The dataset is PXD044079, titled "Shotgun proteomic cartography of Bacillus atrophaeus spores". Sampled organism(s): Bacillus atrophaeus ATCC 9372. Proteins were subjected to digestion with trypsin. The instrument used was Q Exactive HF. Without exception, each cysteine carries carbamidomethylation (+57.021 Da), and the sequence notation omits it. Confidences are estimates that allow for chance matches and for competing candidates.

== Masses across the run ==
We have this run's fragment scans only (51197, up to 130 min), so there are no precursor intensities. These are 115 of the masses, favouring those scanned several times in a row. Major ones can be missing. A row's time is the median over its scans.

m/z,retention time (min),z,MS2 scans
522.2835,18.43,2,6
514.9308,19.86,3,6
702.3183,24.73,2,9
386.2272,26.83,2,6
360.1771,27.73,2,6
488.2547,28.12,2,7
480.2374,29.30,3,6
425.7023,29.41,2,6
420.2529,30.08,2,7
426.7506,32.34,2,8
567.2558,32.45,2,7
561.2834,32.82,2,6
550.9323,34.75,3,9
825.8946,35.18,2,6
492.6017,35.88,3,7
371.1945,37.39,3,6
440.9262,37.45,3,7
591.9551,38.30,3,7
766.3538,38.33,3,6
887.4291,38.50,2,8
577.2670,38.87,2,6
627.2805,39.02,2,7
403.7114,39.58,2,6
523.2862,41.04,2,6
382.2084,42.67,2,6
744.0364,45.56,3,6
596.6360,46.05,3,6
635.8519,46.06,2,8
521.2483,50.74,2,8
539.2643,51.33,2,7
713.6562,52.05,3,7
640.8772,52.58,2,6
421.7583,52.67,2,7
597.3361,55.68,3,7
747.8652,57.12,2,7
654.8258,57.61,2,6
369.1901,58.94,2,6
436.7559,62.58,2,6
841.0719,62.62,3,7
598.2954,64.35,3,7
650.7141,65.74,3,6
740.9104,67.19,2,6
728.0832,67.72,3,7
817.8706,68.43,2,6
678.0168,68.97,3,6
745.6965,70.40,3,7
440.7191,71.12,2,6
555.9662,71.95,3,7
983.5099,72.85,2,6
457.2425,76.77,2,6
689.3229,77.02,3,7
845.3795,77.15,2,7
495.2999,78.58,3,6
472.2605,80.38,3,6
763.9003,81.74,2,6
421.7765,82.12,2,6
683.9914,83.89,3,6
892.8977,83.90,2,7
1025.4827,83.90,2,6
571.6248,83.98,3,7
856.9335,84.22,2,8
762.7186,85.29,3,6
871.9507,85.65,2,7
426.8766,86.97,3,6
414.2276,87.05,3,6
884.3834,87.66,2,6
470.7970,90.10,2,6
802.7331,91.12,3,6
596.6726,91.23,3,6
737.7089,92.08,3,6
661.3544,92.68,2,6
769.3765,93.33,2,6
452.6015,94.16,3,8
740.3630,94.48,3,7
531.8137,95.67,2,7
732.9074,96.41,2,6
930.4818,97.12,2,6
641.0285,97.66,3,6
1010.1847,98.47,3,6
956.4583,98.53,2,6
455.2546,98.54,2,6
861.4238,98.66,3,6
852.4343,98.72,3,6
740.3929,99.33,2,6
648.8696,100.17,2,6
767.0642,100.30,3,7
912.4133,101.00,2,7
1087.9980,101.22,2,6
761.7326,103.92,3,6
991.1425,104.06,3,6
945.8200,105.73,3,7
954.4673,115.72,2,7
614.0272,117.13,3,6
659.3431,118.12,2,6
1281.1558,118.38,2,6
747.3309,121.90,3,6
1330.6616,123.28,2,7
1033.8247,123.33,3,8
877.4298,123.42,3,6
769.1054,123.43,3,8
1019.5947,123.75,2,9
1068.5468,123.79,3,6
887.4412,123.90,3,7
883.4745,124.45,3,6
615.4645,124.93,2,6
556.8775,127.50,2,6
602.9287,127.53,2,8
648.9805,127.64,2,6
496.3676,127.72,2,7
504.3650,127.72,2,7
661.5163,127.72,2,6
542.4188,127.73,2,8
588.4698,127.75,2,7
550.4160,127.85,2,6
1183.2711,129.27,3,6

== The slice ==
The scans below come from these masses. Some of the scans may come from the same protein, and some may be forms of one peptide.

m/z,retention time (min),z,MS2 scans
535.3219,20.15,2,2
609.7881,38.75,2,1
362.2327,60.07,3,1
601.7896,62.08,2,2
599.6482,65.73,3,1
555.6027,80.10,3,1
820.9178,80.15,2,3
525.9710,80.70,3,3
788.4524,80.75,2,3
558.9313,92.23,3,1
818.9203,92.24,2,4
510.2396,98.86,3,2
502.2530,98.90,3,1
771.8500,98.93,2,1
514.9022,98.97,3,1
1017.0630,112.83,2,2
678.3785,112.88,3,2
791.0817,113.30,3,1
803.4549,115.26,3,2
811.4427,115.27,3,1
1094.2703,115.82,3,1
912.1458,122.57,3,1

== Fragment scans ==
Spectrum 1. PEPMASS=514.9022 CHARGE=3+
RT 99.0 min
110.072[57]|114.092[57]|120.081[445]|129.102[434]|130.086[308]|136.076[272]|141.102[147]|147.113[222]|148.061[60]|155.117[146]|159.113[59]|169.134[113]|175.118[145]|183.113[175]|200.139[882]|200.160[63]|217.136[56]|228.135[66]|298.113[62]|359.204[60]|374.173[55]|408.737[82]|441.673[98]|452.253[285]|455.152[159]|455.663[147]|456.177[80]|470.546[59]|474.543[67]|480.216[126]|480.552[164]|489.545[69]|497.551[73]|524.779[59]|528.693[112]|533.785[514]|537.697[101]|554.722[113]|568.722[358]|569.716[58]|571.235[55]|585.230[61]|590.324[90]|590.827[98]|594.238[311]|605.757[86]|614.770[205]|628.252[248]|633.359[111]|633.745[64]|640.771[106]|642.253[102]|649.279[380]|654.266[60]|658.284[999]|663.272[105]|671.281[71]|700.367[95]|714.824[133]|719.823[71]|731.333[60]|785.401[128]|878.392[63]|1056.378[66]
Top hit: NISGANWEPEFIK, carrying a calcium ion in place of two protons (+37.947 Da) at an undetermined site
Confidence: 40%
Close rivals: nothing close
Protein: 6-phospho-beta-glucosidase (BATR1942_17235, A0ABM5M2X5), if the peptide is right
Peak assignments:
mz,ion
120.081,immonium F
129.102,y1-H2O
130.086,y1-NH3
147.113,y1
200.139,a2
228.135,b2
374.173,internal PEF
605.757,y10-H2O 2+
614.770,y10 2+
633.359,y5
649.279,y11-H2O 2+
658.284,y11 2+
714.824,y12 2+

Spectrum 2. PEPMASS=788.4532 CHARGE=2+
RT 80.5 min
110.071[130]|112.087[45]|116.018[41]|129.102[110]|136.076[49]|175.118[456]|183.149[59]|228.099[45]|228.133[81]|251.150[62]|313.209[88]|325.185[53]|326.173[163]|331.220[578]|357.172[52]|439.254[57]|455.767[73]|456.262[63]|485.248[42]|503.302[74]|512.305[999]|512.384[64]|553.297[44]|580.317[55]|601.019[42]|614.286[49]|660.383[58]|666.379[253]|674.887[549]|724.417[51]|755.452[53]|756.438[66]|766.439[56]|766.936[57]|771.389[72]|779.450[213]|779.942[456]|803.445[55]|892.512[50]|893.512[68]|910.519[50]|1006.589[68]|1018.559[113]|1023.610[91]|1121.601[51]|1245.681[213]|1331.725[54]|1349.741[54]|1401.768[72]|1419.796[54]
Top hit: AGVPIDIHLTLDRR
Confidence: 99%
Close rivals: nothing close
Protein: 6-phospho-beta-glucosidase (BATR1942_17235, A0ABM5M2X5)
Peak assignments:
mz,ion
110.071,immonium H
112.087,immonium R-NH3
175.118,y1
228.133,b3
251.150,internal IH
313.209,y2-H2O
325.185,b4
326.173,internal PID
331.220,y2
439.254,internal PIDI
455.767,y7 2+
503.302,y8-H2O 2+
512.305,y8 2+
553.297,b6
660.383,y5
666.379,b7
674.887,y11 2+
724.417,y12 2+
755.452,y6-H2O
756.438,y6-NH3
779.450,p-H2O 2+
779.942,p-NH3 2+
803.445,b8
892.512,y7-H2O
910.519,y7
1006.589,y8-NH3
1023.610,y8
1121.601,y9-NH3
1245.681,b12
1331.725,y11-NH3
1401.768,b13

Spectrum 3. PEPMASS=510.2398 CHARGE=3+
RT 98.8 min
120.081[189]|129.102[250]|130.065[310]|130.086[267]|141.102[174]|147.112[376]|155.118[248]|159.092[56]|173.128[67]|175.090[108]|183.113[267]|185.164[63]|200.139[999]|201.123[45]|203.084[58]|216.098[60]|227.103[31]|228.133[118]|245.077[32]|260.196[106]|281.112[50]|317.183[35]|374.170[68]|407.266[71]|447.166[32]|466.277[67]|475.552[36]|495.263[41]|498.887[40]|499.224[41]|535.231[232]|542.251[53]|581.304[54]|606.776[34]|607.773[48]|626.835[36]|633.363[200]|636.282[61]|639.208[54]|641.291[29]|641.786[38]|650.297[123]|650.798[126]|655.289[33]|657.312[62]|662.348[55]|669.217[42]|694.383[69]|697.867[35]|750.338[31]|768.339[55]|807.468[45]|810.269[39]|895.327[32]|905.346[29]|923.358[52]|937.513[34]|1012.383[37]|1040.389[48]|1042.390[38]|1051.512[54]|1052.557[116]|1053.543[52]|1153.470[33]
Top hit: NISGANWEPEFIK with an aluminium ion in place of three protons (+23.958 Da) (unlocalised)
Confidence: 90%
Close rivals: nothing close
Protein: 6-phospho-beta-glucosidase (BATR1942_17235, A0ABM5M2X5)
Peak assignments:
mz,ion
120.081,immonium F
129.102,y1-H2O
130.086,y1-NH3
147.112,y1
159.092,immonium W
173.128,internal IS-CO
183.113,internal IS-H2O
200.139,a2
201.123,internal IS
216.098,internal SGA
227.103,internal PE
228.133,b2
260.196,y2
317.183,y5 2+
374.170,internal PEF
407.266,y3
535.231,y8-NH3 2+
607.773,y10 2+
633.363,y5

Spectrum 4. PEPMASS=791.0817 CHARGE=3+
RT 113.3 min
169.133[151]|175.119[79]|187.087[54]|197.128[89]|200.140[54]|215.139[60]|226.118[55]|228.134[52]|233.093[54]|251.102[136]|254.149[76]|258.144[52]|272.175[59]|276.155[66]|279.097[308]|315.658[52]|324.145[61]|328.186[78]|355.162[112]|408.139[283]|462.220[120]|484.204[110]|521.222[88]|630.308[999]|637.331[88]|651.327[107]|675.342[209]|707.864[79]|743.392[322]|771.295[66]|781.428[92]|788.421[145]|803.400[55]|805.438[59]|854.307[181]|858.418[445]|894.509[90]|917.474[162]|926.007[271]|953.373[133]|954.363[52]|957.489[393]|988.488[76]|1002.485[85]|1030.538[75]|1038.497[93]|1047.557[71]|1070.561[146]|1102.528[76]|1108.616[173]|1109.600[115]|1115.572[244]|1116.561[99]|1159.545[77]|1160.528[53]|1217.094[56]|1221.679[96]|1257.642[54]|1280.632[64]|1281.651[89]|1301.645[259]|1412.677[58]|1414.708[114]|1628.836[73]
Top hit: YDELPVRELWLVDIPAGEEK
Confidence: 99%
Close rivals: nothing close
Protein: 6-phospho-beta-glucosidase (BATR1942_17235, A0ABM5M2X5)
Peak assignments:
mz,ion
169.133,internal PV-CO
197.128,internal PV
226.118,internal PAG
251.102,a2
258.144,y2-H2O
276.155,y2
279.097,b2
315.658,y6 2+
328.186,internal LVD
355.162,internal PAGE
408.139,b3
462.220,y4
484.204,internal PAGEE
521.222,b4
630.308,y6
651.327,b10 2+
707.864,b11 2+
743.392,y7
858.418,y8
926.007,y16 2+
957.489,y9
1002.485,b8
1070.561,y10
1115.572,b9
1301.645,b10
1628.836,b13

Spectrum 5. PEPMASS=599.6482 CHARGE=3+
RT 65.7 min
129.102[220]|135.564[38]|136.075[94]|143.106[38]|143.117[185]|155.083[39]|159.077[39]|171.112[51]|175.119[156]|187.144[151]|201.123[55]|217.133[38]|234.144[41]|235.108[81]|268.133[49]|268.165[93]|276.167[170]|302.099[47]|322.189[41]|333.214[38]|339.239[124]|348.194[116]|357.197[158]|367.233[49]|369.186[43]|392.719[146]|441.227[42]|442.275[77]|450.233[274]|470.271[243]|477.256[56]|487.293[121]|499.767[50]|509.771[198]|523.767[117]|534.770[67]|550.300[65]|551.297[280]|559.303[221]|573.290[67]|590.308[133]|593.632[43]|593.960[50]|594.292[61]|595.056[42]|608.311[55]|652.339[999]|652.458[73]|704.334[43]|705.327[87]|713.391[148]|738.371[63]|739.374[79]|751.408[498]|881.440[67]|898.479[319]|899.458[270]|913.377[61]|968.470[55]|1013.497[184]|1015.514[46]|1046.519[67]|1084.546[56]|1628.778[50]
Top hit: REALKDADFVTTQFR
Confidence: 99%
Close rivals: nothing close
Protein: 6-phospho-beta-glucosidase (BATR1942_17235, A0ABM5M2X5)
Peak assignments:
mz,ion
175.119,y1
201.123,internal VT
302.099,internal DAD
322.189,y2
348.194,b6-H2O 2+
357.197,b6 2+
392.719,b7 2+
441.227,b8-H2O 2+
442.275,a4
450.233,b8 2+
470.271,b4
523.767,b9 2+
551.297,y4
573.290,b10 2+
652.339,y5
713.391,b6
738.371,b13 2+
751.408,y6
881.440,b8-H2O
898.479,y7
899.458,b8
1013.497,y8
1046.519,b9
1084.546,y9

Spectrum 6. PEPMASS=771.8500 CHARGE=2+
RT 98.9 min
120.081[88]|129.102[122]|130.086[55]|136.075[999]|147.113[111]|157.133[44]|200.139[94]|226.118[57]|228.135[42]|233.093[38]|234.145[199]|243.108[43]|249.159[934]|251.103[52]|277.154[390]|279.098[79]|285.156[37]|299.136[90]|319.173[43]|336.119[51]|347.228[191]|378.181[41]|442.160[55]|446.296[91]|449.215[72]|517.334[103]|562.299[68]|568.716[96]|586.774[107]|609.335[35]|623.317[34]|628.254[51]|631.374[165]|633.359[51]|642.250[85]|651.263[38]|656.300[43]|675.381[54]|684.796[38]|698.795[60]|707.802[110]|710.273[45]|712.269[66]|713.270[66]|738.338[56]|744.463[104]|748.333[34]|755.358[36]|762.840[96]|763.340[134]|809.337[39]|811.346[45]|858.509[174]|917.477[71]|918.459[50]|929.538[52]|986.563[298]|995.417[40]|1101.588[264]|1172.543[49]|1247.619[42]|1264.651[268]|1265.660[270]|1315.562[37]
Top hit: unidentified

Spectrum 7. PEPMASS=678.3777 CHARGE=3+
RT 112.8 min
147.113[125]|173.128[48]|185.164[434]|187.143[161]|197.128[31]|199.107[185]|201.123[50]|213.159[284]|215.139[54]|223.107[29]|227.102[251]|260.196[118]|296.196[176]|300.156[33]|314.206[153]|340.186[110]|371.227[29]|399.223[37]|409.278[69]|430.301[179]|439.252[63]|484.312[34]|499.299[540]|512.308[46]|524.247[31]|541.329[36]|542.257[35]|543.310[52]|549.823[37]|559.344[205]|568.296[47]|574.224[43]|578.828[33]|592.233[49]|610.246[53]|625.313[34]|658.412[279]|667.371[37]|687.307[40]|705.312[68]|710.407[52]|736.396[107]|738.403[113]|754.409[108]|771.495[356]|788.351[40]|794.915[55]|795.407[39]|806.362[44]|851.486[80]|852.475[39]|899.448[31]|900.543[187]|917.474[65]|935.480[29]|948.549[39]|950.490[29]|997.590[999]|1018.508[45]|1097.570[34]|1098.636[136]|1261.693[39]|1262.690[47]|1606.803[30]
Top hit: IVTIGGGSSYTPELVEGLIK
Confidence: 99%
Close rivals: nothing close
Protein: 6-phospho-beta-glucosidase (BATR1942_17235, A0ABM5M2X5)
Peak assignments:
mz,ion
147.113,y1
173.128,internal VT-CO
185.164,a2
187.143,y3 2+
197.128,internal TI-H2O
199.107,internal TP
201.123,internal VT
213.159,b2
215.139,internal TI
227.102,internal PE
260.196,y2
296.196,b3-H2O
300.156,internal EGL
314.206,b3
340.186,internal PEL
371.227,internal VTIG
399.223,internal LVEG
409.278,b4-H2O
430.301,y4
439.252,internal PELV
484.312,b5
499.299,y9 2+
541.329,b6
549.823,y10 2+
559.344,y5
568.296,internal PELVE
625.313,internal PELVEG
658.412,y6
667.371,b8-H2O
754.409,b9-H2O
771.495,y7
794.915,y16-H2O 2+
795.407,y16-NH3 2+
900.543,y8
917.474,b10-H2O
935.480,b10
997.590,y9
1018.508,b11-H2O
1098.636,y10
1261.693,y11
1262.690,y11 isotope

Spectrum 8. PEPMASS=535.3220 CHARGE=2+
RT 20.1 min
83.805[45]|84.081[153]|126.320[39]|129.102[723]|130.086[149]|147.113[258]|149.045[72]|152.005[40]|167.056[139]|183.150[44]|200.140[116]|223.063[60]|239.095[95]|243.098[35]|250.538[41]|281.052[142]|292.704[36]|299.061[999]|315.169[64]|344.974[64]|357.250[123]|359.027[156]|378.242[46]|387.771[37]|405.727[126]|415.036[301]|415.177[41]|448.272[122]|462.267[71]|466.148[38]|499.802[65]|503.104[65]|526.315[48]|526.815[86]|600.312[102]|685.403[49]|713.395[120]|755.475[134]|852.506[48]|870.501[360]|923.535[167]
Top hit: AKDERIPLK
Confidence: 99%
Close rivals: nothing close
Protein: 6-phospho-beta-glucosidase (BATR1942_17235, A0ABM5M2X5)
Peak assignments:
mz,ion
84.081,immonium K-NH3
129.102,y1-H2O
130.086,y1-NH3
147.113,y1
200.140,b2
315.169,b3
357.250,y3
378.242,y6 2+
405.727,b7 2+
462.267,b8 2+
499.802,y8 2+
526.315,p-H2O 2+
526.815,p-NH3 2+
600.312,b5
685.403,a6
713.395,b6
755.475,y6
852.506,y7-H2O
870.501,y7
923.535,b8

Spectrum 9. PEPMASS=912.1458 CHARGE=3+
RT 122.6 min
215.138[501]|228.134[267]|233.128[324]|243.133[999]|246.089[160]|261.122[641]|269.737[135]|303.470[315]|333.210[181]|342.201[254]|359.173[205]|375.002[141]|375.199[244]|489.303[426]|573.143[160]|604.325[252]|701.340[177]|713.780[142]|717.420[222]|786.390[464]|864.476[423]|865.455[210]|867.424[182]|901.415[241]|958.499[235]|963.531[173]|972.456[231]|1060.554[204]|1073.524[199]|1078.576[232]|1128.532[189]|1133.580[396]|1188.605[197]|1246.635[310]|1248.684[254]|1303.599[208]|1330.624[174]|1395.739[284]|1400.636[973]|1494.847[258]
Top hit: IEVQFAGLNHMVFGLDVFLDGVSVK
Confidence: 90%
Close rivals: nothing close
Protein: 6-phospho-beta-glucosidase (BATR1942_17235, A0ABM5M2X5)
Peak assignments:
mz,ion
215.138,a2
228.134,internal VQ
243.133,b2
333.210,y3
342.201,b3
375.199,internal VQF
489.303,y5
604.325,y6
717.420,y7
864.476,y8
1060.554,y10-H2O
1078.576,y10
1188.605,y22-NH3 2+
1246.635,y23 2+
1248.684,y12
1395.739,y13
1494.847,y14

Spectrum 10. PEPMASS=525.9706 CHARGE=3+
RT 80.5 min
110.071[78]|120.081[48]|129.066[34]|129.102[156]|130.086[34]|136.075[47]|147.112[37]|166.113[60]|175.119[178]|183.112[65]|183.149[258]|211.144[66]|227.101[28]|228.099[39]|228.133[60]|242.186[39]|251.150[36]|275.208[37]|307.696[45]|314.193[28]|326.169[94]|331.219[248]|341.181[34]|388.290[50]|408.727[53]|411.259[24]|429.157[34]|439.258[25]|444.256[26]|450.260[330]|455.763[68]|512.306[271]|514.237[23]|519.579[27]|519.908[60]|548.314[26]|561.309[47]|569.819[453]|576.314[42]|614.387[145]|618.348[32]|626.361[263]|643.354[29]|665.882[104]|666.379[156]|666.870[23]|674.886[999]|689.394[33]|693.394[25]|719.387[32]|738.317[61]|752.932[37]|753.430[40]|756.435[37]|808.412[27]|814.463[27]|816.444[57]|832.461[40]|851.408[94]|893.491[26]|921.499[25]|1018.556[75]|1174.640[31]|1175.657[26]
Same neutral mass as scan 2, at another charge and at about the same time. Recurring here: scan 2's b3, b7, y1, y2, y7 2+, y8 2+ and y11 2+.
Top hit: AGVPIDIHLTLDRR
Confidence: 99%
Close rivals: nothing close
Protein: 6-phospho-beta-glucosidase (BATR1942_17235, A0ABM5M2X5)
Peak assignments:
mz,ion
110.071,immonium H
129.066,b2
166.113,y2 2+
175.119,y1
183.149,internal PI-CO
211.144,internal PI
228.133,b3
251.150,internal IH
314.193,y2-NH3
326.169,internal PID
331.219,y2
450.260,y11 3+
455.763,y7 2+
512.306,y8 2+
561.309,y9-NH3 2+
569.819,y9 2+
576.314,internal PIDIH
626.361,y10 2+
643.354,y5-NH3
665.882,y11-H2O 2+
666.379,b7
674.886,y11 2+
689.394,internal PIDIHL
752.932,y13 2+
753.430,y13 2+ isotope
756.435,y6-NH3
893.491,y7-NH3

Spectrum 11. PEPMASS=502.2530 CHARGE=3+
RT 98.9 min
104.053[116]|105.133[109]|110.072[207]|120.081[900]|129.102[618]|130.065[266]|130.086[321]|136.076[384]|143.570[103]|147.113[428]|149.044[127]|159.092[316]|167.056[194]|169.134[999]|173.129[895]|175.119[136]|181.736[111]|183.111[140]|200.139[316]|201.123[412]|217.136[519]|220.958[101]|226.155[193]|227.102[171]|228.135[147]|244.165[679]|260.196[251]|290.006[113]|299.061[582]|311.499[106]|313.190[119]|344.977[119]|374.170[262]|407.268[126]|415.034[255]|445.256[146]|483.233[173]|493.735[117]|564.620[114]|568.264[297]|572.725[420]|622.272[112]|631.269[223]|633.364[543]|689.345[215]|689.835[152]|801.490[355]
Against scan 3, the neutral mass is about 23.96 Da lighter. Shared peaks include that scan's b2, y1, y2, y3 and y5.
Top hit: NISGANWEPEFIK
Confidence: 90%
Close rivals: nothing close
Protein: 6-phospho-beta-glucosidase (BATR1942_17235, A0ABM5M2X5)
Peak assignments:
mz,ion
120.081,immonium F
129.102,y1-H2O
130.086,y1-NH3
147.113,y1
159.092,immonium W
200.139,a2
228.135,b2
260.196,y2
374.170,internal PEF
407.268,y3
633.364,y5

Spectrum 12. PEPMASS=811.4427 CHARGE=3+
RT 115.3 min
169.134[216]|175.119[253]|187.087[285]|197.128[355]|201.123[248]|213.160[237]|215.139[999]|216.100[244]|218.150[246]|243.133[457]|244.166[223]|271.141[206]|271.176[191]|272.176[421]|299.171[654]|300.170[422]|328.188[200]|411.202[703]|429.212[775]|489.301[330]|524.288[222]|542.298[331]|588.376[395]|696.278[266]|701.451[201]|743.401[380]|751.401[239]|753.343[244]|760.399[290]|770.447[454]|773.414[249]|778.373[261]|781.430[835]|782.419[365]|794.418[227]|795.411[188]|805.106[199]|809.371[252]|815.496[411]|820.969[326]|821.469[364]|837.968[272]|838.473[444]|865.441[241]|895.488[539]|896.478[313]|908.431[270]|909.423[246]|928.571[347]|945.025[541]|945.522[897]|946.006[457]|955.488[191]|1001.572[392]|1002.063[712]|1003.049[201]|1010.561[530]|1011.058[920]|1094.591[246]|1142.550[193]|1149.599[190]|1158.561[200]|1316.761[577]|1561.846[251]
Top hit: ELWLVDIPAGEEKLNIVGTLAK, carrying an aluminium ion in place of three protons (+23.958 Da) at an undetermined site
Confidence: 90%
Close rivals: nothing close
Protein: 6-phospho-beta-glucosidase (BATR1942_17235, A0ABM5M2X5)
Peak assignments:
mz,ion
201.123,y2-NH3
215.139,a2
218.150,y2
243.133,b2
328.188,internal LVD
411.202,b3-H2O
429.212,b3
489.301,y5
524.288,b4-H2O
542.298,b4
588.376,y6
701.451,y7
773.414,y15-H2O 2+
782.419,y15 2+
815.496,y8
896.478,y17 2+
928.571,y9
946.006,y18 2+
1094.591,b10

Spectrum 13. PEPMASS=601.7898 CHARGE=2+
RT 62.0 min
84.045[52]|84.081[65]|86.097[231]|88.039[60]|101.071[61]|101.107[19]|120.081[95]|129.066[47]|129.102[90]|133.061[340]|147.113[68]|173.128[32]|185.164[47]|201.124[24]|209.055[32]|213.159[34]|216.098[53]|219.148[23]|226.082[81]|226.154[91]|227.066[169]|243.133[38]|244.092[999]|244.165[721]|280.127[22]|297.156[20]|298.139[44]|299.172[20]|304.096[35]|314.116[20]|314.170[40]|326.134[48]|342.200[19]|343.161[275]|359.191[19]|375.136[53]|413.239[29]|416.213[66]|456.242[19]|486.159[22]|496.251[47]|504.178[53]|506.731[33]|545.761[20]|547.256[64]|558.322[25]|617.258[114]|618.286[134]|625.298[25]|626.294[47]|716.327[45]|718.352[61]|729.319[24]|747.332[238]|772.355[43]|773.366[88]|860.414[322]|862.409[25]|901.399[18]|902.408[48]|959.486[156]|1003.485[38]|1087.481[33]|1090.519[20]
Top hit: DQVIEAMGDPK
Confidence: 99%
Close rivals: nothing close
Protein: 6-phospho-beta-glucosidase (BATR1942_17235, A0ABM5M2X5)
Peak assignments:
mz,ion
84.045,immonium E-H2O
84.081,immonium K-NH3
86.097,immonium L/I
88.039,a1
101.071,immonium Q
101.107,immonium K
129.102,y1-H2O
147.113,y1
185.164,internal VI-CO
213.159,internal VI
216.098,a2
226.082,b2-H2O
226.154,y2-H2O
227.066,b2-NH3
243.133,internal IE
244.092,b2
244.165,y2
304.096,internal MGD
314.170,internal IEA
326.134,b3-NH3
342.200,internal VIE
343.161,b3
359.191,y3
413.239,internal VIEA
416.213,y4
456.242,b4
547.256,y5
618.286,y6
729.319,y7-H2O
747.332,y7
860.414,y8
959.486,y9
Probably mixed in: LGQEFEAYSR (2+, m/z 600.29): b3 299.172, y4 496.251, y6 772.355, y7 901.399

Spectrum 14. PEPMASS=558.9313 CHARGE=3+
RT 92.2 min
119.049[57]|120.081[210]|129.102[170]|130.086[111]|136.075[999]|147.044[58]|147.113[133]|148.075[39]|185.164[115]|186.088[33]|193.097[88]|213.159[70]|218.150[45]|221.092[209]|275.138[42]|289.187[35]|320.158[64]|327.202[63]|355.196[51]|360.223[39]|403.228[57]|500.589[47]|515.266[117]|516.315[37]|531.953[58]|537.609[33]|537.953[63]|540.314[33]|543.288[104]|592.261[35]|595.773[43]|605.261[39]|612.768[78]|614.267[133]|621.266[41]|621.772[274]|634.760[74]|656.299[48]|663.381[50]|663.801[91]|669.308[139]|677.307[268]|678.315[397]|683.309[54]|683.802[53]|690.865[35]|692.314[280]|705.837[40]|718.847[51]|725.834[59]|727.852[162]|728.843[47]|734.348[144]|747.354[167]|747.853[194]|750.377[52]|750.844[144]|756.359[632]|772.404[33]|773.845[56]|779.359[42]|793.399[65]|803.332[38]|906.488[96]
Top hit: YGVIGQETNGPGGLFK and a calcium ion in place of two protons (+37.947 Da), position not fixed by the fragments
Confidence: 35%
Close rivals: nothing close
Protein: 6-phospho-beta-glucosidase (BATR1942_17235, A0ABM5M2X5), if the peptide is right
Peak assignments:
mz,ion
120.081,immonium F
129.102,y1-H2O
130.086,y1-NH3
136.075,immonium Y
147.113,y1
185.164,internal VI-CO
186.088,internal GQ
193.097,a2
213.159,internal VI
221.092,b2
320.158,b3
327.202,internal GVIG
612.768,y12-H2O 2+
621.772,y12 2+
669.308,y13-H2O 2+
678.315,y13 2+
718.847,y14-H2O 2+
727.852,y14 2+
747.354,y15-H2O 2+
747.853,y15-NH3 2+
756.359,y15 2+
772.404,y8-NH3

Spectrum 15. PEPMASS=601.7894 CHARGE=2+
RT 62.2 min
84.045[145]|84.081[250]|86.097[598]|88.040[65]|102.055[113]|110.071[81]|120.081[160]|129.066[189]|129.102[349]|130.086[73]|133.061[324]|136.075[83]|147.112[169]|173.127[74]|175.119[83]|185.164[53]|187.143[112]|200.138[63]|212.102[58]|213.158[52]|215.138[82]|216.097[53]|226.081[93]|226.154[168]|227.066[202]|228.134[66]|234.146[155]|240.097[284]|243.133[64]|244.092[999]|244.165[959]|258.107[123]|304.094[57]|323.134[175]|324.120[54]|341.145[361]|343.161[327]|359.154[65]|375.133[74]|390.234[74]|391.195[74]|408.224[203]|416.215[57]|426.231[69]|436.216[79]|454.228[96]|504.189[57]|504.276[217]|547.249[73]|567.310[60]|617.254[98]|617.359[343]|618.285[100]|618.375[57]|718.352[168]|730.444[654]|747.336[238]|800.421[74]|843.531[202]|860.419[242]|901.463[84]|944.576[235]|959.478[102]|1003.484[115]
The same precursor as scan 13 and at about the same time. Shared peaks include scan 13's y1, y2, y4, y5, y6, y7, y8 and y9.
Top hit: DQVIEAMGDPK
Confidence: 99%
Close rivals: nothing close
Protein: 6-phospho-beta-glucosidase (BATR1942_17235, A0ABM5M2X5)
Peak assignments:
mz,ion
84.045,immonium E-H2O
84.081,immonium K-NH3
86.097,immonium L/I
88.040,a1
102.055,immonium E
129.102,y1-H2O
130.086,y1-NH3
147.112,y1
216.097,a2
226.081,b2-H2O
226.154,y2-H2O
227.066,b2-NH3
244.092,b2
244.165,y2
304.094,internal MGD
343.161,b3
375.133,internal AMGD
416.215,y4
547.249,y5
618.285,y6
747.336,y7
860.419,y8
959.478,y9
Probably mixed in: EQTIIINGVSK (2+, m/z 601.34): y2 234.146, b2 258.107, b3 359.154, y4 390.234, y5 504.276, y6 617.359, y7 730.444, y8 843.531, y9 944.576

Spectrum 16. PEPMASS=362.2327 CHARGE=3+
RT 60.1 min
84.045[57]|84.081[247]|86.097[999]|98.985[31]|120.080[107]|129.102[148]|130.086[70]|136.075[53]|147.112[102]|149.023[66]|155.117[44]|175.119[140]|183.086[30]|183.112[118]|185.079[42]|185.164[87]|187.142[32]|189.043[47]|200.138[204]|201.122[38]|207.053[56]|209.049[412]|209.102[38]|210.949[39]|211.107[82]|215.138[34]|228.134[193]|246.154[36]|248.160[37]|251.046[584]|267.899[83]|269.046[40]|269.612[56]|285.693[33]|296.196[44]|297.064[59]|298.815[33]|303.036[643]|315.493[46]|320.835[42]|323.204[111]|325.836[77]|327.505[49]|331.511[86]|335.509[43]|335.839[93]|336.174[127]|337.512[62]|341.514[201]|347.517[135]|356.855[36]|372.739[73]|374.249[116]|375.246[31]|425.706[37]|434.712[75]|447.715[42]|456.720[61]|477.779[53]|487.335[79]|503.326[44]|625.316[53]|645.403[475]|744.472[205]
Top hit: LNIVGTLAKR
Confidence: 99%
Close rivals: nothing close
Protein: 6-phospho-beta-glucosidase (BATR1942_17235, A0ABM5M2X5)
Peak assignments:
mz,ion
84.081,immonium K-NH3
86.097,immonium L/I
175.119,y1
200.138,a2
211.107,b2-NH3
228.134,b2
285.693,y5-H2O 2+
323.204,y6 2+
372.739,y7 2+
374.249,y3
487.335,y4
645.403,y6
744.472,y7

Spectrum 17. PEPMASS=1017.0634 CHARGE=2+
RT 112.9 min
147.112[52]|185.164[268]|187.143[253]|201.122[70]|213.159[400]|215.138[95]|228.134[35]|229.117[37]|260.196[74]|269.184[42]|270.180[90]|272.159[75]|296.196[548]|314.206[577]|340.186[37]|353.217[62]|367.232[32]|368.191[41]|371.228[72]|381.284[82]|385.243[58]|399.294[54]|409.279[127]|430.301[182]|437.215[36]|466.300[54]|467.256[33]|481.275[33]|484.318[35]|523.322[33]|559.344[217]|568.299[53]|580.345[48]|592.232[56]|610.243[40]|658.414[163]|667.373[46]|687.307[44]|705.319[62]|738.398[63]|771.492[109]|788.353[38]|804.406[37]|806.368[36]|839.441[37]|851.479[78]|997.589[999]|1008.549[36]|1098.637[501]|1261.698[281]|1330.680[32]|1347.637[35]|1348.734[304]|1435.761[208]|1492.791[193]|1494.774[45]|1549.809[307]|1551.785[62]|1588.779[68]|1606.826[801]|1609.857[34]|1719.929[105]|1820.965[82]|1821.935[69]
The same neutral mass as scan 7, at another charge and at about the same time. Shared peaks include that scan's y2, y4, y5, y6, y7, y9, y10 and y11.
Top hit: IVTIGGGSSYTPELVEGLIK
Confidence: 99%
Close rivals: nothing close
Protein: 6-phospho-beta-glucosidase (BATR1942_17235, A0ABM5M2X5)
Peak assignments:
mz,ion
147.112,y1
185.164,a2
187.143,internal TI-CO
201.122,internal VT
213.159,b2
215.138,internal TI
228.134,internal IGG
229.117,internal VE
260.196,y2
272.159,internal TIG
296.196,b3-H2O
314.206,b3
340.186,internal PEL
371.228,internal VTIG
409.279,b4-H2O
430.301,y4
466.300,b5-H2O
523.322,b6-H2O
559.344,y5
568.299,internal PELVE
580.345,b7-H2O
658.414,y6
667.373,b8-H2O
771.492,y7
997.589,y9
1008.549,p-NH3 2+
1098.637,y10
1261.698,y11
1348.734,y12
1435.761,y13
1492.791,y14
1549.809,y15
1606.826,y16
1820.965,y18

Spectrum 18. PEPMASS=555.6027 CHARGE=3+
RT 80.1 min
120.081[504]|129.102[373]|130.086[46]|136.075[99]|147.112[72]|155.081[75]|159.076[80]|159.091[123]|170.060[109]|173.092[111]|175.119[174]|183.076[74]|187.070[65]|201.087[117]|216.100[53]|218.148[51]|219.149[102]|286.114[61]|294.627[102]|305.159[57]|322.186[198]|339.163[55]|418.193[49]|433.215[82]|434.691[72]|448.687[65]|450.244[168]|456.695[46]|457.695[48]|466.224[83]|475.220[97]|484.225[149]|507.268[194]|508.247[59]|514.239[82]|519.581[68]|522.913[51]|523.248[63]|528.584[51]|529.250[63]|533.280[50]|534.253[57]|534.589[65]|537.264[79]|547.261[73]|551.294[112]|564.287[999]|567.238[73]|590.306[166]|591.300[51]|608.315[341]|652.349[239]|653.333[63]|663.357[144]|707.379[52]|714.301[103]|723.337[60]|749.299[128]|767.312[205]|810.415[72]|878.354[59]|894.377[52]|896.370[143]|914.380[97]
Relative to scan 5, the neutral mass is about 132.14 Da lighter. The peaks in common include scan 5's y1, y2, y4 and y5. Shifted by that mass, divided by the ion's charge: that scan's b8 to 767.312 (b7 here), b9 to 914.380 (b8 here), b9 2+ to 457.695 (b8 2+ here).
Top hit: EALKDADFVTTQFR with an aluminium ion in place of three protons (+23.958 Da); the site is not settled
Confidence: 90%
Close rivals: nothing close
Protein: 6-phospho-beta-glucosidase (BATR1942_17235, A0ABM5M2X5)
Peak assignments:
mz,ion
120.081,immonium F
173.092,a2
175.119,y1
183.076,b2-H2O
201.087,b2
305.159,y2-NH3
322.186,y2
433.215,y3-NH3
448.687,b8-H2O 2+
450.244,y3
457.695,b8 2+
533.280,y4-H2O
534.253,y9-NH3 2+
551.294,y4
652.349,y5
749.299,b7-H2O
767.312,b7
896.370,b8-H2O
914.380,b8

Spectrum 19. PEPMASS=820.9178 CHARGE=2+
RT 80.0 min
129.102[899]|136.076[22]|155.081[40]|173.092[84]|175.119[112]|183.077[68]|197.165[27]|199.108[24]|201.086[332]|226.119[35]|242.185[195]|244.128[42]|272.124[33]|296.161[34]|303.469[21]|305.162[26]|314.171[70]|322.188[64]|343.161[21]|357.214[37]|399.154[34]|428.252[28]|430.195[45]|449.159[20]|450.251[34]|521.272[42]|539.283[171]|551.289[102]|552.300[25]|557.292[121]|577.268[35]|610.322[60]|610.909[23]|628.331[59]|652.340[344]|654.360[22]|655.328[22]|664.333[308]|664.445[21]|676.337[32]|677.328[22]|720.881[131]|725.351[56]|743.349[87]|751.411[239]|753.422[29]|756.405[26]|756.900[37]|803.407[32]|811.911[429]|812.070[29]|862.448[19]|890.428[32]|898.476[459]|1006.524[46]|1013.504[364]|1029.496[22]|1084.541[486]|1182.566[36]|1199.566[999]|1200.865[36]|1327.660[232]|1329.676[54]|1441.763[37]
Against scan 18, the neutral mass is about 23.97 Da lighter. The peaks in common include that scan's b2, y1, y2, y3, y4 and y5. Shifted by that mass: that scan's b7 to 743.349, b8 to 890.428.
Top hit: EALKDADFVTTQFR
Confidence: 99%
Close rivals: nothing close
Protein: 6-phospho-beta-glucosidase (BATR1942_17235, A0ABM5M2X5)
Peak assignments:
mz,ion
173.092,a2
175.119,y1
183.077,b2-H2O
201.086,b2
242.185,internal LK
244.128,internal KD
296.161,b3-H2O
305.162,y2-NH3
314.171,b3
322.188,y2
357.214,internal LKD
428.252,internal ALKD
430.195,internal KDAD
450.251,y3
539.283,b5-H2O
551.289,y4
557.292,b5
610.322,b6-H2O
628.331,b6
652.340,y5
655.328,y11-H2O 2+
664.333,y11 2+
720.881,y12 2+
725.351,b7-H2O
743.349,b7
751.411,y6
756.405,y13 2+
756.900,y13 2+ isotope
811.911,p-H2O 2+
890.428,b8
898.476,y7
1013.504,y8
1084.541,y9
1199.566,y10
1327.660,y11

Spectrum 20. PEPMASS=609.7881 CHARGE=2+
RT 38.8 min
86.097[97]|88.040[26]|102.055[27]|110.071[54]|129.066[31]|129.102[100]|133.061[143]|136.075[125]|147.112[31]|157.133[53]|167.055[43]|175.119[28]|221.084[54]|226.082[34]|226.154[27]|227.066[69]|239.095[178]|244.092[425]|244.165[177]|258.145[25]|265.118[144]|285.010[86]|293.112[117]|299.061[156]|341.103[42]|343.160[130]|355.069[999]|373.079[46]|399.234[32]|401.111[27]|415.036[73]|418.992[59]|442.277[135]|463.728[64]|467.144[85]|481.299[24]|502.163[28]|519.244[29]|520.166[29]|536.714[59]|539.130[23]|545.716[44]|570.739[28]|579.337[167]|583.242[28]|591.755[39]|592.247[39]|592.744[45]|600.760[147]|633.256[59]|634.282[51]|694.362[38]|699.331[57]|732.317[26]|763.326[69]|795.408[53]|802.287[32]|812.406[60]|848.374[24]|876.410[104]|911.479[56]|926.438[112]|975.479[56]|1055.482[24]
Against scan 13, the neutral mass is about 16.00 Da heavier. Shared peaks include scan 13's b2, b3, y1 and y2. Moved by the same mass: scan 13's y6 to 634.282, y7 to 763.326, y8 to 876.410, y9 to 975.479.
Top hit: DQVIEAM[Oxidation]GDPK
Confidence: 99%
Close rivals: nothing close
Protein: 6-phospho-beta-glucosidase (BATR1942_17235, A0ABM5M2X5)
Peak assignments:
mz,ion
86.097,immonium L/I
88.040,a1
102.055,immonium E
129.102,y1-H2O
147.112,y1
226.082,b2-H2O
226.154,y2-H2O
227.066,b2-NH3
244.092,b2
244.165,y2
343.160,b3
634.282,y6
699.331,y7-CH4SO
763.326,y7
876.410,y8
911.479,y9-CH4SO
975.479,y9

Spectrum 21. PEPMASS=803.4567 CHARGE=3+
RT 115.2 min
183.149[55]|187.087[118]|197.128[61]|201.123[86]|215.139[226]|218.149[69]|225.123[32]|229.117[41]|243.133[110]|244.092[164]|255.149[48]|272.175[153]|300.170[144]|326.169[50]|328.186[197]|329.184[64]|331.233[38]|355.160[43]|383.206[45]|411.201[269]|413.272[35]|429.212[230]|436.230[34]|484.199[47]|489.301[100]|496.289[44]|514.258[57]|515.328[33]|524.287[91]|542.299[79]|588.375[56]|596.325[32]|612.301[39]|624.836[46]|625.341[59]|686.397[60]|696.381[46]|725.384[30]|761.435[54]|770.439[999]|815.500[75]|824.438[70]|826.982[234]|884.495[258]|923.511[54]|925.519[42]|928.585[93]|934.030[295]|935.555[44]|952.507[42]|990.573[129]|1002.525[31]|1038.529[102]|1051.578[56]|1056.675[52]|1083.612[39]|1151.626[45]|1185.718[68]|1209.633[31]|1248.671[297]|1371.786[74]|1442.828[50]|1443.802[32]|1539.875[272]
Relative to scan 12, this peptide measures about 23.96 Da lighter. The peaks in common include that scan's b2, b3, b4, y2, y5, y6, y8 and y9. Moved by the same mass, divided by the ion's charge: that scan's y15 2+ to 770.439, y17 2+ to 884.495, y18 2+ to 934.030.
Top hit: ELWLVDIPAGEEKLNIVGTLAK
Confidence: 99%
Close rivals: nothing close
Protein: 6-phospho-beta-glucosidase (BATR1942_17235, A0ABM5M2X5)
Peak assignments:
mz,ion
201.123,y2-NH3
215.139,a2
218.149,y2
225.123,b2-H2O
229.117,internal DI
243.133,b2
272.175,internal LW-CO
300.170,internal LW
326.169,internal DIP
328.186,internal LVD
331.233,y3
355.160,internal PAGE
411.201,b3-H2O
429.212,b3
489.301,y5
524.287,b4-H2O
542.299,b4
588.375,y6
612.301,internal PAGEEK
686.397,y13 2+
761.435,y15-H2O 2+
770.439,y15 2+
815.500,y8
826.982,y16 2+
884.495,y17 2+
925.519,y18-NH3 2+
928.585,y9
934.030,y18 2+
990.573,y19 2+
1056.675,y10
1083.612,y20 2+
1185.718,y11
1371.786,y13
1442.828,y14
1539.875,y15

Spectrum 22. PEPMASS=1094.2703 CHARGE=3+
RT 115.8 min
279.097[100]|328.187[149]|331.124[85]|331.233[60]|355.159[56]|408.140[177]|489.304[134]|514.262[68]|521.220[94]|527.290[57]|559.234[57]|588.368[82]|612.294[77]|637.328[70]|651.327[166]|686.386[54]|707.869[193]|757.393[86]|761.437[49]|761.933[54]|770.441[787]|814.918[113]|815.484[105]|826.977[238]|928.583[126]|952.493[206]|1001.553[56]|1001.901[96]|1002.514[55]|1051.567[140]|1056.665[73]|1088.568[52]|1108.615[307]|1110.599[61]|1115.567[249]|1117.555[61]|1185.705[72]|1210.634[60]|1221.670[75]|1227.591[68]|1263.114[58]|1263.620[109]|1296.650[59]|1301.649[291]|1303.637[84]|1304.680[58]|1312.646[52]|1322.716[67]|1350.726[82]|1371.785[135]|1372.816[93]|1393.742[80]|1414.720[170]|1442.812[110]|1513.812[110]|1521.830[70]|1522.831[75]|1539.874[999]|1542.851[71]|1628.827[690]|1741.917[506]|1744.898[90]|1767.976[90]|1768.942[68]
Compared with scan 21, the neutral mass is about 872.44 Da heavier. Recurring here: that scan's y10, y11, y13, y13 2+, y14, y15, y15 2+ and y16 2+. Moved by the same mass: scan 21's b2 to 1115.567 (b9 here), b3 to 1301.649 (b10 here), b4 to 1414.720 (b11 here).
Top hit: YDELPVRELWLVDIPAGEEKLNIVGTLAK
Confidence: 99%
Close rivals: nothing close
Protein: 6-phospho-beta-glucosidase (BATR1942_17235, A0ABM5M2X5)
Peak assignments:
mz,ion
279.097,b2
328.187,internal LVD
331.233,y3
355.159,internal PAGE
408.140,b3
489.304,y5
514.262,internal WLVD
521.220,b4
588.368,y6
612.294,internal PAGEEK
651.327,b10 2+
686.386,y13 2+
707.869,b11 2+
757.393,b12 2+
761.437,y15-H2O 2+
761.933,y15-NH3 2+
770.441,y15 2+
814.918,b13 2+
815.484,y8
826.977,y16 2+
928.583,y9
1056.665,y10
1115.567,b9
1185.705,y11
1301.649,b10
1371.785,y13
1414.720,b11
1442.812,y14
1513.812,b12
1522.831,y15-NH3
1539.874,y15
1628.827,b13
1741.917,b14
1767.976,y17

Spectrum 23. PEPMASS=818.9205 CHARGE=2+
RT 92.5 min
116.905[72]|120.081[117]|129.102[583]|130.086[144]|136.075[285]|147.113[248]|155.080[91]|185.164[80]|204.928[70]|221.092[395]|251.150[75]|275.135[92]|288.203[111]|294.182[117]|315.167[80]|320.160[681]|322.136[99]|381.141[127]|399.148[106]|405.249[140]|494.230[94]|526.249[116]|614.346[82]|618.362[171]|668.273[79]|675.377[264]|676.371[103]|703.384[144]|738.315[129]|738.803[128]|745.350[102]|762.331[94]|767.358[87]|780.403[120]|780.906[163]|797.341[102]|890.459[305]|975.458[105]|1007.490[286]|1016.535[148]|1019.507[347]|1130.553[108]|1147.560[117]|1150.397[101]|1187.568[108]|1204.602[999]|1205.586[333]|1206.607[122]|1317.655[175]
Top hit: YGVIGQETNGPGGLFK
Confidence: 99%
Close rivals: nothing close
Protein: 6-phospho-beta-glucosidase (BATR1942_17235, A0ABM5M2X5)
Peak assignments:
mz,ion
120.081,immonium F
129.102,y1-H2O
130.086,y1-NH3
136.075,immonium Y
147.113,y1
155.080,internal GP
221.092,b2
294.182,y2
320.160,b3
618.362,y6
675.377,y7
890.459,y9
1019.507,y10
1130.553,y11-NH3
1147.560,y11
1187.568,y12-NH3
1204.602,y12
1317.655,y13

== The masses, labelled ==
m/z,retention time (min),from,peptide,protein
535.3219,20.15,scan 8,AKDERIPLK,6-phospho-beta-glucosidase (A0ABM5M2X5)
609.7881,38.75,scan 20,DQVIEAM[Oxidation]GDPK,6-phospho-beta-glucosidase (A0ABM5M2X5)
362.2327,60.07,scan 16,LNIVGTLAKR,6-phospho-beta-glucosidase (A0ABM5M2X5)
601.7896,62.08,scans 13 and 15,DQVIEAMGDPK,6-phospho-beta-glucosidase (A0ABM5M2X5)
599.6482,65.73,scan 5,REALKDADFVTTQFR,6-phospho-beta-glucosidase (A0ABM5M2X5)
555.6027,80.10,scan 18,"EALKDADFVTTQFR, carrying an aluminium ion in place of three protons (+23.958 Da) at an undetermined site",6-phospho-beta-glucosidase (A0ABM5M2X5)
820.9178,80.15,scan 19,EALKDADFVTTQFR,6-phospho-beta-glucosidase (A0ABM5M2X5)
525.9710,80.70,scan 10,AGVPIDIHLTLDRR,6-phospho-beta-glucosidase (A0ABM5M2X5)
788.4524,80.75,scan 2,AGVPIDIHLTLDRR,6-phospho-beta-glucosidase (A0ABM5M2X5)
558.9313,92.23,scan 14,YGVIGQETNGPGGLFK with a calcium ion in place of two protons (+37.947 Da); the site is not settled (only a guess),"6-phospho-beta-glucosidase (A0ABM5M2X5), if the peptide is right"
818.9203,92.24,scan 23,YGVIGQETNGPGGLFK,6-phospho-beta-glucosidase (A0ABM5M2X5)
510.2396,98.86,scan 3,"NISGANWEPEFIK, carrying an aluminium ion in place of three protons (+23.958 Da) at an undetermined site",6-phospho-beta-glucosidase (A0ABM5M2X5)
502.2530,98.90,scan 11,NISGANWEPEFIK,6-phospho-beta-glucosidase (A0ABM5M2X5)
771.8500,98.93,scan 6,unassigned,-
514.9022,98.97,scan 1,"NISGANWEPEFIK and a calcium ion in place of two protons (+37.947 Da), position not fixed by the fragments (only a guess)","6-phospho-beta-glucosidase (A0ABM5M2X5), if the peptide is right"
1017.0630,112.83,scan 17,IVTIGGGSSYTPELVEGLIK,6-phospho-beta-glucosidase (A0ABM5M2X5)
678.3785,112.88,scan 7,IVTIGGGSSYTPELVEGLIK,6-phospho-beta-glucosidase (A0ABM5M2X5)
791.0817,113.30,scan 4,YDELPVRELWLVDIPAGEEK,6-phospho-beta-glucosidase (A0ABM5M2X5)
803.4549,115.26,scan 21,ELWLVDIPAGEEKLNIVGTLAK,6-phospho-beta-glucosidase (A0ABM5M2X5)
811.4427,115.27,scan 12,ELWLVDIPAGEEKLNIVGTLAK with an aluminium ion in place of three protons (+23.958 Da); the site is not settled,6-phospho-beta-glucosidase (A0ABM5M2X5)
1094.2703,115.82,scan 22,YDELPVRELWLVDIPAGEEKLNIVGTLAK,6-phospho-beta-glucosidase (A0ABM5M2X5)
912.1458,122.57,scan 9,IEVQFAGLNHMVFGLDVFLDGVSVK,6-phospho-beta-glucosidase (A0ABM5M2X5)

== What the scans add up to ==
- Scans 2, 3, 4, 5, 7, 8, 9, 10, 11, 12, 13, 15, 16, 17, 18, 19, 20, 21, 22 and 23: 13 peptides of 6-phospho-beta-glucosidase (BATR1942_17235, A0ABM5M2X5). These scans cover residues 7-26, 28-57, 62-89, 97-121, 193-228 and 235-247 of its 442 residues. Scans 1 and 14 may belong here too.